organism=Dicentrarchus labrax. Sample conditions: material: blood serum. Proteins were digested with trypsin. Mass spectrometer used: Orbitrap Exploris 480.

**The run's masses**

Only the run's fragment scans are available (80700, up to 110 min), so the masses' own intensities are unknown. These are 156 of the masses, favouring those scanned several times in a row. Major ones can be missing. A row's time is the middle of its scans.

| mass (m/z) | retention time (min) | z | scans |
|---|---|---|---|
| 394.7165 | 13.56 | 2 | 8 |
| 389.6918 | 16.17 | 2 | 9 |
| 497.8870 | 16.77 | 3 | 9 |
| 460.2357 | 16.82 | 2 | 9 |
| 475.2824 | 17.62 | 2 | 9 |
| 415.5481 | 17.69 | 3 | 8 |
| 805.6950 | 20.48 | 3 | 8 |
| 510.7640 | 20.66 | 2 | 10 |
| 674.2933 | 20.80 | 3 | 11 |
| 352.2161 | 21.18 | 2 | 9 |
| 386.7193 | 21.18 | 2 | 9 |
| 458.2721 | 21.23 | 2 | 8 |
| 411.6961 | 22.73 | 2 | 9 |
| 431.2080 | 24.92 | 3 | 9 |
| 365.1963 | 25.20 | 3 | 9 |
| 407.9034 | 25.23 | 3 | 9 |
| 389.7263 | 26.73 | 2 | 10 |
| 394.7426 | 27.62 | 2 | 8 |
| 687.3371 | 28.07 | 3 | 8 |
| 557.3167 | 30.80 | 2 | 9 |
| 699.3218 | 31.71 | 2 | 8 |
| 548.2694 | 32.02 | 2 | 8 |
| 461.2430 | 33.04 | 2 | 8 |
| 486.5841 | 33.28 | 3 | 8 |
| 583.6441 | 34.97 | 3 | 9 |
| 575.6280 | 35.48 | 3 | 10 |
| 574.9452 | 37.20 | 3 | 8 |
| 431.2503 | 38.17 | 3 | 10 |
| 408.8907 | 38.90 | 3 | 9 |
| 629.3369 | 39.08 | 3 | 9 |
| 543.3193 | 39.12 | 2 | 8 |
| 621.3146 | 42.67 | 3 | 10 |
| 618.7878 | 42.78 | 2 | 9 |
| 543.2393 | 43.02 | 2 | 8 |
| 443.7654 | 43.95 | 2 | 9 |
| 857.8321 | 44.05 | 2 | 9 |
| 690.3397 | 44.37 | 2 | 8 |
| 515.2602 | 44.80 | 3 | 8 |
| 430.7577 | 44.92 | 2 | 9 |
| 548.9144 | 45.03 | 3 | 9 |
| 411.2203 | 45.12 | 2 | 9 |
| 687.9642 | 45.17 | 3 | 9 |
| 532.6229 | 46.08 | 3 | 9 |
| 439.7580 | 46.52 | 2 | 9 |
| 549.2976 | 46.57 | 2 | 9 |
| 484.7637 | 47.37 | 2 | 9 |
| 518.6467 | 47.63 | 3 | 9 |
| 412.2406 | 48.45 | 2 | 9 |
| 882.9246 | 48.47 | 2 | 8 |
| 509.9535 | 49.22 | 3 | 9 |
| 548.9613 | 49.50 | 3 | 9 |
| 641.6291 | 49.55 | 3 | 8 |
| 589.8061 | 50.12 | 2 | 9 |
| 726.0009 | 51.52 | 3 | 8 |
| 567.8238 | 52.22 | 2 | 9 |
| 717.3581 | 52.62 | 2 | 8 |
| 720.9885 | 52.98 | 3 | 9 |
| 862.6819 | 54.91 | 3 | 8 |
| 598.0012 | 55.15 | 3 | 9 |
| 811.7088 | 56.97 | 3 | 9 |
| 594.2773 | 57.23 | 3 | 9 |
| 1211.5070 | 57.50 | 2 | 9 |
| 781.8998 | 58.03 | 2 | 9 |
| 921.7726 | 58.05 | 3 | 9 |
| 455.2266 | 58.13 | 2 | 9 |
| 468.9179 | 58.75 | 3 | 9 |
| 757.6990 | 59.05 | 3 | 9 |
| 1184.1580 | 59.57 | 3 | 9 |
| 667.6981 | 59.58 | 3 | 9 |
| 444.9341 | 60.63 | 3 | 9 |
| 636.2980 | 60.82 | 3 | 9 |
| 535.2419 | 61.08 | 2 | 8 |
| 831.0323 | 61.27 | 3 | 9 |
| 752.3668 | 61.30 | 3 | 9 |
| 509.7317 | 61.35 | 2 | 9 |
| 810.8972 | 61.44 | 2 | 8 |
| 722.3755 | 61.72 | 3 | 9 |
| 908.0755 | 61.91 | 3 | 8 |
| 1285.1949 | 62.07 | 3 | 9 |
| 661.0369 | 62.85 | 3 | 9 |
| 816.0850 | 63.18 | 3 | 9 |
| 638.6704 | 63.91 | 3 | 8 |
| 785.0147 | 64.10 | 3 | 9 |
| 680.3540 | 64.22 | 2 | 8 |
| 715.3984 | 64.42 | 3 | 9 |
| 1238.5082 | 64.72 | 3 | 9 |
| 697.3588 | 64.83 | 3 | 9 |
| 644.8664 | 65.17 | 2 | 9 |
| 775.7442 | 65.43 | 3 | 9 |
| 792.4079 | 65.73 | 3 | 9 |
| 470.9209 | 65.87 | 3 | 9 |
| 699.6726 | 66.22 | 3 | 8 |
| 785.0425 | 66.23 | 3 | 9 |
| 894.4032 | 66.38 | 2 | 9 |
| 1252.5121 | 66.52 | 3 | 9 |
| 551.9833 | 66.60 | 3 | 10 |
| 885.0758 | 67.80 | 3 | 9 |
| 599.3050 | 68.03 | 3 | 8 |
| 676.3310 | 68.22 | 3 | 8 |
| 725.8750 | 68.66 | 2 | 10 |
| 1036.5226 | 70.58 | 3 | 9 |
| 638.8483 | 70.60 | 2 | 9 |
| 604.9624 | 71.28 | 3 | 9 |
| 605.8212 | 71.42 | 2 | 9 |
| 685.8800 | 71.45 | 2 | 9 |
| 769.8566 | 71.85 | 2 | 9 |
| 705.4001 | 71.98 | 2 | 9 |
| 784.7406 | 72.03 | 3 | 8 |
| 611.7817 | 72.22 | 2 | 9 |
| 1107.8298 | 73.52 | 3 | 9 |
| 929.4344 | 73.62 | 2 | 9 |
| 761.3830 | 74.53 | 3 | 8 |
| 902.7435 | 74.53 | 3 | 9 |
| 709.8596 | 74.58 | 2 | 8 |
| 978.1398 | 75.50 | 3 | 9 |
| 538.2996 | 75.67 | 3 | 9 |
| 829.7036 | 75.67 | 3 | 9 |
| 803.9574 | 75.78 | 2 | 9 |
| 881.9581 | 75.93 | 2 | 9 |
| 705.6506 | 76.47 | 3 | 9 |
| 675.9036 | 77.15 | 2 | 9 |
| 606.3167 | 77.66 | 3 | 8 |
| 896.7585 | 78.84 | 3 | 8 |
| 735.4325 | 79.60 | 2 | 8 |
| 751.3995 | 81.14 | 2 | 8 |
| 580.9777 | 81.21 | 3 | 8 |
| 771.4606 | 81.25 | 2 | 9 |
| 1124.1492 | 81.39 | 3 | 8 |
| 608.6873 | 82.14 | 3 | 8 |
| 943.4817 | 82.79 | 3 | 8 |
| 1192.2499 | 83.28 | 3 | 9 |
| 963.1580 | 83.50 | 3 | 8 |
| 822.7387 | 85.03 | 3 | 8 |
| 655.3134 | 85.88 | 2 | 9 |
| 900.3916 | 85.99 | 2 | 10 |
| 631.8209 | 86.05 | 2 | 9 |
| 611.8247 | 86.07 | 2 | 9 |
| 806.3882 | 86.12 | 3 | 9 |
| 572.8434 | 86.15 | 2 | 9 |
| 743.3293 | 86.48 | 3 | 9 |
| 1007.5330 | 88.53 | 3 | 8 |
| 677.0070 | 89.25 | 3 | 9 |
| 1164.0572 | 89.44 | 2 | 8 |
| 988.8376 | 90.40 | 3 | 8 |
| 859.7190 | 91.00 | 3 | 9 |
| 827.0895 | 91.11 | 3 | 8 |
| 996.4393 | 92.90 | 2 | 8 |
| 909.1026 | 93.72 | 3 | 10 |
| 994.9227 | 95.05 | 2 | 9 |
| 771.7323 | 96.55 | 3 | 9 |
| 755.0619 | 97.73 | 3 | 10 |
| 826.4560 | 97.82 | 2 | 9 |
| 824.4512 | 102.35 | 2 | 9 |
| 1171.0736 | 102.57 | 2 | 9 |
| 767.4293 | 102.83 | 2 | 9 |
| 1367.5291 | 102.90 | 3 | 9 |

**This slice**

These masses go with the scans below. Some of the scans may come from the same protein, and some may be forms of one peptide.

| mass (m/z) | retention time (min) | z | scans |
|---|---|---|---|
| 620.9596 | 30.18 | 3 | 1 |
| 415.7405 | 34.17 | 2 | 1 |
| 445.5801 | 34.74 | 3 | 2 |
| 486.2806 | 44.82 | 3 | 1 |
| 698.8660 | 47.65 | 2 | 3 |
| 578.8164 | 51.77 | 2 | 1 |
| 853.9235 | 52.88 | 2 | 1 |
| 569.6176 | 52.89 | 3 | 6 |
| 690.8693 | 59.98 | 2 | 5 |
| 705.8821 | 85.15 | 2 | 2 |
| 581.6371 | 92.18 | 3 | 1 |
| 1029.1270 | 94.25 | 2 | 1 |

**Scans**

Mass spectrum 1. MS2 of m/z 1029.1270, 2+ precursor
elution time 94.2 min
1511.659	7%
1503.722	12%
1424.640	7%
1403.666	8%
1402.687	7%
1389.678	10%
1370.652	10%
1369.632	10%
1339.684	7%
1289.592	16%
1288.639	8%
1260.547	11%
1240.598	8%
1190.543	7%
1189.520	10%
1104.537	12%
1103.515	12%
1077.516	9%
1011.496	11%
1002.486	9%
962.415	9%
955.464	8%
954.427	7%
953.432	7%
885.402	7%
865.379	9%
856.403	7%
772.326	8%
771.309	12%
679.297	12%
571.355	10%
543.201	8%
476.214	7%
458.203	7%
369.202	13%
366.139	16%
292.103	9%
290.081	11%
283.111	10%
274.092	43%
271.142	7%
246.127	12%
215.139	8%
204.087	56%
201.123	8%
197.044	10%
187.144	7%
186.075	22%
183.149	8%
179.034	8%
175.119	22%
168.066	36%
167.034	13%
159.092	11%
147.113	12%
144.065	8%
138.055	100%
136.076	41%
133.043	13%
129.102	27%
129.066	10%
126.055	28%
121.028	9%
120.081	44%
Annotated peaks: nothing assigned
ID: no reliable match

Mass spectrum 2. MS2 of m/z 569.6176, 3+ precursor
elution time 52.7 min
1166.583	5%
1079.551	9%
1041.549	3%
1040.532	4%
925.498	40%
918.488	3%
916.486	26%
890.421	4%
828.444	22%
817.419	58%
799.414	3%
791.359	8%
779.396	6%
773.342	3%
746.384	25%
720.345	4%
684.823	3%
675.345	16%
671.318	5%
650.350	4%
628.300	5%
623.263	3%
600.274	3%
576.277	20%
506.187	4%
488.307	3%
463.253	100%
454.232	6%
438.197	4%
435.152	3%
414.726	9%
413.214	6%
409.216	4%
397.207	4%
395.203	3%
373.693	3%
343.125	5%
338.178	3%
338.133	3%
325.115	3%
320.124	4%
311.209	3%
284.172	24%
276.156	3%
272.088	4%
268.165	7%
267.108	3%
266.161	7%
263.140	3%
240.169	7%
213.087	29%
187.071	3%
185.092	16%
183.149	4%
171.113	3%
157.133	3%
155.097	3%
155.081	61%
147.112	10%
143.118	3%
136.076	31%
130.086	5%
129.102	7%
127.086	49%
Annotated peaks: 147.112 y1, 284.172 y2, 413.214 y3, 576.277 y4, 675.345 y5, 338.178 y5(2+), 746.384 y6, 373.693 y6(2+), 817.419 y7, 409.216 y7(2+), 916.486 y8, 1079.551 y9, 1166.583 y10, 397.207 b4, 454.232 b5, 628.300 b7, 791.359 b8, 890.421 b9, 129.102 y1-18, 130.086 y1-17, 266.161 y2-18, 395.203 y3-18, 799.414 y7-18, 773.342 b8-18, 268.165 internal PVA, 320.124 internal SSY-18, 338.133 internal SSY, 136.076 immonium Y
ID: EPVAGSSYVAAVYEHK (99%)
Source protein: Biotinidase (btd, A0A8C4HJ99)

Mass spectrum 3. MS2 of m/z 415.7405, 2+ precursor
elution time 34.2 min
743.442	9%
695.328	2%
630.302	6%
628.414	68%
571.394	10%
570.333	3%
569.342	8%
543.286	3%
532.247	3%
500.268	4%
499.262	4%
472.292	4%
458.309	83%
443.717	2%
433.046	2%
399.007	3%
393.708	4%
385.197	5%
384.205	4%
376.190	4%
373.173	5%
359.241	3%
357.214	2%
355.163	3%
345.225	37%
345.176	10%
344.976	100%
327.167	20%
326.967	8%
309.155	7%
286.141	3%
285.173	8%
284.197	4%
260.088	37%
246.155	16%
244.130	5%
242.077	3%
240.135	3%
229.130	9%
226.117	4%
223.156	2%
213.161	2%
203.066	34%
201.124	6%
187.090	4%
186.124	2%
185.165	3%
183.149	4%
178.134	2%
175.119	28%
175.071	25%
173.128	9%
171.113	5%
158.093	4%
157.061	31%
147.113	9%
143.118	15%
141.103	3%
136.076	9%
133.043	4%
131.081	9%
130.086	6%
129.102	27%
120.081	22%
Annotated peaks: 175.119 y1, 246.155 y2, 345.225 y3, 458.309 y4, 571.394 y5, 628.414 y6, 743.442 y7, 203.066 b2, 260.088 b3, 373.173 b4, 158.093 y1-17, 229.130 y2-17, 242.077 b3-18, 355.163 b4-18, 175.071 a2, 345.176 a4, 143.118 internal GL-28, 171.113 internal GL, 185.165 internal LV-28, 213.161 internal LV, 284.197 internal GLL, 286.141 internal DGL
ID: SDGLLVAR (99%)
Source protein: Biotinidase (btd, A0A8C4HJ99)

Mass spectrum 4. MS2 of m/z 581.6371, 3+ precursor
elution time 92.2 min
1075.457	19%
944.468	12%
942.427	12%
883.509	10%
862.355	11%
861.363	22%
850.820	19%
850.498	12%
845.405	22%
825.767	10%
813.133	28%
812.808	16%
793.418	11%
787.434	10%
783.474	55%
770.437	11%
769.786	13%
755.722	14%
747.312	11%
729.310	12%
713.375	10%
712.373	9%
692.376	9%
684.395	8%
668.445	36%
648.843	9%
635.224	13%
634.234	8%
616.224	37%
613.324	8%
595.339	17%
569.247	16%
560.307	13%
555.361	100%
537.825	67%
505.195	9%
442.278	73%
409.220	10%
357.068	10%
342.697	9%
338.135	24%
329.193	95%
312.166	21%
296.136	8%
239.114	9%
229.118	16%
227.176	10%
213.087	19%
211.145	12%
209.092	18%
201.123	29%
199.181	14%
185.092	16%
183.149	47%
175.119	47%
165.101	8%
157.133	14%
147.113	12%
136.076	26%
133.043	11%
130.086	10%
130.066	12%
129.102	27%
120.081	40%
Annotated peaks: 175.119 y1, 329.193 y3, 165.101 y3(2+), 442.278 y4, 555.361 y5, 668.445 y6, 783.474 y7, 634.234 b5, 861.363 b7, 1075.457 b9, 312.166 y3-17, 209.092 b2-18, 338.135 b3-18, 616.224 b5-18, 729.310 b6-18, 942.427 b8-18, 183.149 internal LP-28, 199.181 internal IL-28, 201.123 internal DL-28, 211.145 internal LP, 227.176 internal IL, 229.118 internal DL, 505.195 internal PEYD, 136.076 immonium Y
ID: EPEYDLNVDILLPGR (75%)

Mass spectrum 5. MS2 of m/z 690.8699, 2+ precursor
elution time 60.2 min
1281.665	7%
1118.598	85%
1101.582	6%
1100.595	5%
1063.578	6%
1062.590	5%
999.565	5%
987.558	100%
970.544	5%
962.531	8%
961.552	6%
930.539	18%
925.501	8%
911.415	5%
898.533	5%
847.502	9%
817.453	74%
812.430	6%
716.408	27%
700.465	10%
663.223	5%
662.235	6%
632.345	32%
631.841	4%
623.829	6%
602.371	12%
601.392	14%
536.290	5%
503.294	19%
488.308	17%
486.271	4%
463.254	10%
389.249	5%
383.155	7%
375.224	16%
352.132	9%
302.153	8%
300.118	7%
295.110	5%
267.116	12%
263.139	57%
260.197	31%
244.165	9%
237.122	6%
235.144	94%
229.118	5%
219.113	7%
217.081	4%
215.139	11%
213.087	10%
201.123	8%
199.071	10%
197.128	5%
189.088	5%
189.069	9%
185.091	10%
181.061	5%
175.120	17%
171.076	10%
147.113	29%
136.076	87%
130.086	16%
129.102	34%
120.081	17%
Annotated peaks: 175.120 y1, 389.249 y3, 503.294 y4, 716.408 y6, 817.453 y7, 930.539 y8, 987.558 y9, 1118.598 y10, 1281.665 y11, 263.139 b2, 486.271 y4-17, 1100.595 y10-18, 1101.582 y10-17, 235.144 a2, 189.069 internal MG, 197.128 internal LT-18, 215.139 internal LT, 267.116 internal YM-28, 295.110 internal YM, 302.153 internal MGL, 352.132 internal YMG, 136.076 immonium Y
ID: VYMGLTNVNTLR (99%)
Source protein: complement subcomponent C1r (A0A8C4F451)

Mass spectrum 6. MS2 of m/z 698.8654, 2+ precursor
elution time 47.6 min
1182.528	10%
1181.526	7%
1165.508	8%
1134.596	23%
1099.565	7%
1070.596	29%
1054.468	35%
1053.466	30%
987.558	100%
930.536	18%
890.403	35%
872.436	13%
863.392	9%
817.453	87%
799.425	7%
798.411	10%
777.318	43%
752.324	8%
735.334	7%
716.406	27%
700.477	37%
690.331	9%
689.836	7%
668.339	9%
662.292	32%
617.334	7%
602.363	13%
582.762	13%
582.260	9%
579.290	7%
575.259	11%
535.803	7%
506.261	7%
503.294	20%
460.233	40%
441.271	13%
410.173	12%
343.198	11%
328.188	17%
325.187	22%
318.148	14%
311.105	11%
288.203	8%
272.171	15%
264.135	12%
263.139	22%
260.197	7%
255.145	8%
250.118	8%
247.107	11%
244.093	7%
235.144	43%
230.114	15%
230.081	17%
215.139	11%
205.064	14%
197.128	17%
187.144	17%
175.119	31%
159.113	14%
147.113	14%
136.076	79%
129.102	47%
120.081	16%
Relative to scan 5, the neutral mass is about 15.99 Da heavier. The peaks in common include scan 5's b2, y1, y4, y6, y7, y8 and y9. Moved by the same mass: that scan's y10 to 1134.596.
Annotated peaks: 175.119 y1, 288.203 y2, 503.294 y4, 602.363 y5, 716.406 y6, 817.453 y7, 930.536 y8, 987.558 y9, 1134.596 y10, 263.139 b2, 410.173 b3, 1070.596 y10-64, 617.334 b6-64, 235.144 a2, 318.148 internal M[+15.9949]GL, 136.076 immonium Y
ID: VYM[+15.9949]GLTNVNTLR (99%)
Source protein: complement subcomponent C1r (A0A8C4F451)

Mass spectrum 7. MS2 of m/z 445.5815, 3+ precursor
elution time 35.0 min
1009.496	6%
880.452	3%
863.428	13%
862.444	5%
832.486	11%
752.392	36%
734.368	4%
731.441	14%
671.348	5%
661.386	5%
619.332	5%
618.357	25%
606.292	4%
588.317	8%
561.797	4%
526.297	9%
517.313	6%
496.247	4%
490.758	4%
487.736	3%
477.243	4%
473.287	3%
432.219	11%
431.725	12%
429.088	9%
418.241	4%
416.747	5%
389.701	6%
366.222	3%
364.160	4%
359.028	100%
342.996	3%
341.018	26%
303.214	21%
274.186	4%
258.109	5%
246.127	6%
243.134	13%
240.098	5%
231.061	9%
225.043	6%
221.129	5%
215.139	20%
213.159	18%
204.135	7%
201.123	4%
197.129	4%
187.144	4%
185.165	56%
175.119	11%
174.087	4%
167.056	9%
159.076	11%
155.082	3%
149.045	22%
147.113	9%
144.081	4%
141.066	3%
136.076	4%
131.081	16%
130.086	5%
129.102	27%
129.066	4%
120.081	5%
Annotated peaks: 147.113 y1, 526.297 y4, 752.392 y6, 880.452 y7, 1009.496 y8, 561.797 y9(2+), 213.159 b2, 129.102 y1-18, 130.086 y1-17, 862.444 y7-18, 863.428 y7-17, 431.725 y7-18(2+), 432.219 y7-17(2+), 496.247 y8-18(2+), 185.165 a2, 364.160 internal PEH, 477.243 internal PEHL, 606.292 internal PEHLE
ID: LVLEQPEHLEK (99%)
Source protein: Biotinidase (btd, A0A8C4HJ99)

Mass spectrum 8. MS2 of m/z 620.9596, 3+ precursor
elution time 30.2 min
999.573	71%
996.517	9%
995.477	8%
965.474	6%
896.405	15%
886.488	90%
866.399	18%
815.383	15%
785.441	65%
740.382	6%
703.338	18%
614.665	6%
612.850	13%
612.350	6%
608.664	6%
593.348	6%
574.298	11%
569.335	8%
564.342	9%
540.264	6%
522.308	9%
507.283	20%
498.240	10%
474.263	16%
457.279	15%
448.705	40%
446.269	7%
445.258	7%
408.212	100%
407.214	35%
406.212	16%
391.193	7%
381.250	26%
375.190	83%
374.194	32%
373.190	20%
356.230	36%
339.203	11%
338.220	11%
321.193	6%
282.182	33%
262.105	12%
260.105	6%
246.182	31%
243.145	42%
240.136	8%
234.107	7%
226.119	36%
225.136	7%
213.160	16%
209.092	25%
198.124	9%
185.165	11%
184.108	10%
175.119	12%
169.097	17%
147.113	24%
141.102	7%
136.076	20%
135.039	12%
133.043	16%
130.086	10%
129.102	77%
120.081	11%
Annotated peaks: 175.119 y1, 445.258 y4, 574.298 y5, 703.338 y6, 866.399 y7, 965.474 y8, 391.193 b6(2+), 896.405 b7, 448.705 b7(2+), 995.477 b8, 498.240 b8(2+), 136.076 immonium Y
ID: HMRENLDVYEEQAAR (90%)
Source protein: Biotinidase (btd, A0A8C4HJ99)
Likely interfering peptide: NKITPLAEEVK (2+), giving 147.113 y1, 243.145 b2, 246.182 y2, 356.230 b3, 457.279 b4, 785.441 y7, 886.488 y8, 999.573 y9

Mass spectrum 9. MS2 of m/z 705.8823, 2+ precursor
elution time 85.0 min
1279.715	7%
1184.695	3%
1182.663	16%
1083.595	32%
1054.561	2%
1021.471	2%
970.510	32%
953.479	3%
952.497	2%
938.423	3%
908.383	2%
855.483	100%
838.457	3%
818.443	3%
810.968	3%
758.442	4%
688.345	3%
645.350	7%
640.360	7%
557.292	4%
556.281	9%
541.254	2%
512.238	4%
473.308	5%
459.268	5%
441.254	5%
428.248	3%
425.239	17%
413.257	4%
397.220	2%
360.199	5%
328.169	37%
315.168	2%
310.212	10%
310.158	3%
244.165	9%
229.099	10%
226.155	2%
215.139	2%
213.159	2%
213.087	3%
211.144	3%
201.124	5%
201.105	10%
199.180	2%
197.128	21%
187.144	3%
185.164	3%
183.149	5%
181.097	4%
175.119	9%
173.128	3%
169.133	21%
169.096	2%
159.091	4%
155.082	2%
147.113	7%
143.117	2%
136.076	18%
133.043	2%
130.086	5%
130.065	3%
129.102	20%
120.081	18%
Annotated peaks: 175.119 y1, 360.199 y3, 459.268 y4, 645.350 y5, 855.483 y7, 428.248 y7(2+), 970.510 y8, 1083.595 y9, 1182.663 y10, 1279.715 y11, 640.360 y11(2+), 229.099 b2, 328.169 b3, 441.254 b4, 556.281 b5, 952.497 b8, 838.457 y7-17, 953.479 y8-17, 310.158 b3-18, 201.105 a2, 413.257 a4, 169.133 internal PV-28, 183.149 internal PL-28, 185.164 internal VL-28, 197.128 internal PV, 211.144 internal PL, 213.087 internal DP, 213.159 internal VL, 310.212 internal PVL, 425.239 internal PVLD, 159.091 immonium W
ID: MPVLDPLWVGQR (99%)
Source protein: Biotinidase (btd, A0A8C4HJ99)

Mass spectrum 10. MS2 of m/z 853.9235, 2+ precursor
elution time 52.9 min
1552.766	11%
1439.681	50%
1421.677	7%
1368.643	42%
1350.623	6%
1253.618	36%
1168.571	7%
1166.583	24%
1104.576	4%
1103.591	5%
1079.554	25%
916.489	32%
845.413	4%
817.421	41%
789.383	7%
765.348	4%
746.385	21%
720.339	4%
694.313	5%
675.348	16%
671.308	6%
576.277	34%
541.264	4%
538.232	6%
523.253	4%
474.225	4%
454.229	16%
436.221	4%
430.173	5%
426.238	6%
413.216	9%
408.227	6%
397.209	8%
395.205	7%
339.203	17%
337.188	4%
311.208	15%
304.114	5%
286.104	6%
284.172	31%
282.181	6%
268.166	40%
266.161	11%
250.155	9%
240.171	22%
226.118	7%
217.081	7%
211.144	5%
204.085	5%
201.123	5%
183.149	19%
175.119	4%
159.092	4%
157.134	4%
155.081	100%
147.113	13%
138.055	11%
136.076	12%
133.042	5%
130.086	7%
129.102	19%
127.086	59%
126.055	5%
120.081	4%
Same neutral mass as scan 2, at another charge and at about the same time. Recurring here: scan 2's y3, y4, y5, y6, y7, y8, y9 and y10.
Annotated peaks: 147.113 y1, 284.172 y2, 413.216 y3, 576.277 y4, 675.348 y5, 746.385 y6, 817.421 y7, 916.489 y8, 1079.554 y9, 1166.583 y10, 1253.618 y11, 397.209 b4, 454.229 b5, 541.264 b6, 129.102 y1-18, 130.086 y1-17, 266.161 y2-18, 395.205 y3-18, 436.221 b5-18, 523.253 b6-18, 426.238 a5, 845.413 parent-17(2+), 268.166 internal PVA, 430.173 internal YEH, 136.076 immonium Y
ID: EPVAGSSYVAAVYEHK (99%)
Source protein: Biotinidase (btd, A0A8C4HJ99)

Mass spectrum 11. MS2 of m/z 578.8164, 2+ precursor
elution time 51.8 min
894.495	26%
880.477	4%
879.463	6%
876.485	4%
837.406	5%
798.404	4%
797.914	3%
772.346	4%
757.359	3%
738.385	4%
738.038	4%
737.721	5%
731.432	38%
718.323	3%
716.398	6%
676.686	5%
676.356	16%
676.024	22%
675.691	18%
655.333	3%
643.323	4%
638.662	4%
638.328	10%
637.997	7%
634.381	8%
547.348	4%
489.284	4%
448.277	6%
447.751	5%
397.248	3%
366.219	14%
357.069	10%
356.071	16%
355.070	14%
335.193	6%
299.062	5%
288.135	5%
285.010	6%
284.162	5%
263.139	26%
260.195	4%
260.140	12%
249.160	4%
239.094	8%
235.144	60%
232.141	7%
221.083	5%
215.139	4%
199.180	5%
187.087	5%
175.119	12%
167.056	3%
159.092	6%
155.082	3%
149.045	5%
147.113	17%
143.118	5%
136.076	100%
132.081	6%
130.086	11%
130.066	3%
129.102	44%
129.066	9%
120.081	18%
Annotated peaks: 147.113 y1, 335.193 y3, 448.277 y4, 547.348 y5, 634.381 y6, 731.432 y7, 366.219 y7(2+), 894.495 y8, 447.751 y8(2+), 263.139 b2, 129.102 y1-18, 130.086 y1-17, 876.485 y8-18, 235.144 a2, 215.139 internal LT, 284.162 internal PSV, 397.248 internal PSVL, 136.076 immonium Y
ID: YVYPSVLTSK (99%)
Source protein: Biotinidase (btd, A0A8C4HJ99)

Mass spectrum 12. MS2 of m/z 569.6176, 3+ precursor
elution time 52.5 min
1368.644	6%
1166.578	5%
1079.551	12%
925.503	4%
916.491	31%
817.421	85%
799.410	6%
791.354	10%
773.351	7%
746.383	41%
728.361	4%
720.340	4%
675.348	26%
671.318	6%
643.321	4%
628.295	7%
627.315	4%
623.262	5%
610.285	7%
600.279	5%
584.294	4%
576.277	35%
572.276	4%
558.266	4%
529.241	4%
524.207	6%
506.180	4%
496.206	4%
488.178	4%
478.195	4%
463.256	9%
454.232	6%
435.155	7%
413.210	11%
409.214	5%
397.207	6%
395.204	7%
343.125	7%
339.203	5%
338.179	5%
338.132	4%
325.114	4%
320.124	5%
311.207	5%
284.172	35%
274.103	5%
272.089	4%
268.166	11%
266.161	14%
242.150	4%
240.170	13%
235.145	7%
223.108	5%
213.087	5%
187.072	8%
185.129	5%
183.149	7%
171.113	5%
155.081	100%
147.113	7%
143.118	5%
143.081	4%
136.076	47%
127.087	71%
The same precursor as scan 2 and at about the same time. The peaks in common include that scan's y5, y5(2+), y6, y7, y7(2+), y8, y9 and y10.
Annotated peaks: 147.113 y1, 284.172 y2, 413.210 y3, 576.277 y4, 675.348 y5, 338.179 y5(2+), 746.383 y6, 817.421 y7, 409.214 y7(2+), 916.491 y8, 1079.551 y9, 1166.578 y10, 627.315 y11(2+), 397.207 b4, 454.232 b5, 628.295 b7, 791.354 b8, 266.161 y2-18, 395.204 y3-18, 558.266 y4-18, 799.410 y7-18, 610.285 b7-18, 773.351 b8-18, 143.081 internal AA, 143.118 internal VA-28, 171.113 internal VA, 242.150 internal VAA, 268.166 internal PVA, 320.124 internal SSY-18, 338.132 internal SSY, 529.241 internal VYEH, 136.076 immonium Y
ID: EPVAGSSYVAAVYEHK (99%)
Source protein: Biotinidase (btd, A0A8C4HJ99)

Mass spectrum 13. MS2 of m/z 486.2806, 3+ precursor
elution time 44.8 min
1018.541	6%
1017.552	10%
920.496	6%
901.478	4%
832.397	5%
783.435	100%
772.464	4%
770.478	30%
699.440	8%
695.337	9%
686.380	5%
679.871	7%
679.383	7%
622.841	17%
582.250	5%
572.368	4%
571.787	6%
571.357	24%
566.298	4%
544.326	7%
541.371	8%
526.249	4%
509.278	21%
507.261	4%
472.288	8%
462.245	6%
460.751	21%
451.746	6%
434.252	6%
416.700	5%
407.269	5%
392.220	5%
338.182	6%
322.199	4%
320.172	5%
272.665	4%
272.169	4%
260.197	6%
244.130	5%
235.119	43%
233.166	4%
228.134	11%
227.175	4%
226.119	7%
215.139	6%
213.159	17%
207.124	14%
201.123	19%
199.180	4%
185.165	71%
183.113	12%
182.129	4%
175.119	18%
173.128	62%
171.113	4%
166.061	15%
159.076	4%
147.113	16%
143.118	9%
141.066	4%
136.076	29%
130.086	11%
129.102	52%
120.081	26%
Annotated peaks: 175.119 y1, 472.288 y4, 571.357 y5, 686.380 y6, 783.435 y7, 392.220 y7(2+), 920.496 y8, 460.751 y8(2+), 1017.552 y9, 509.278 y9(2+), 566.298 y10(2+), 622.841 y11(2+), 679.383 y12(2+), 213.159 b2, 228.134 y4-17(2+), 451.746 y8-18(2+), 185.165 a2, 173.128 internal LS-28, 183.113 internal LS-18, 199.180 internal IL-28, 201.123 internal LS, 207.124 internal PH-28, 227.175 internal IL, 235.119 internal PH, 462.245 internal LNPH
ID: VILNPHPDVPLSR (99%)
Source protein: Biotinidase (btd, A0A8C4HJ99)

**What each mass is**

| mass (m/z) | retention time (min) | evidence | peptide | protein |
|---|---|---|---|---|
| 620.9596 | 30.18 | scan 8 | HMRENLDVYEEQAAR | btd |
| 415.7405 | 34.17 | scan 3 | SDGLLVAR | btd |
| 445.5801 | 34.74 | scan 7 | LVLEQPEHLEK | btd |
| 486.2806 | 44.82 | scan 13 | VILNPHPDVPLSR | btd |
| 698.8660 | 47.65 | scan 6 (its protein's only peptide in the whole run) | VYM[+15.9949]GLTNVNTLR | complement subcomponent C1r (A0A8C4F451) (rests on one peptide) |
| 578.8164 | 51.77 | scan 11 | YVYPSVLTSK | btd |
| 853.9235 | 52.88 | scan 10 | EPVAGSSYVAAVYEHK | btd |
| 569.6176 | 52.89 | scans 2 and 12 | EPVAGSSYVAAVYEHK | btd |
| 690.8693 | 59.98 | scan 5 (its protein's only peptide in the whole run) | VYMGLTNVNTLR | complement subcomponent C1r (A0A8C4F451) (rests on one peptide) |
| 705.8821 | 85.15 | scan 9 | MPVLDPLWVGQR | btd |
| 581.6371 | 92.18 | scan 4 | EPEYDLNVDILLPGR (uncertain) | - |
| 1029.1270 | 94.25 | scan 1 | unassigned | - |

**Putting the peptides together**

- Scans 2, 3, 7, 8, 9, 10, 11, 12 and 13: 7 peptides of Biotinidase (btd, A0A8C4HJ99). These scans cover residues 40-68, 74-88, 194-201, 330-341 and 488-508 of its 540 residues.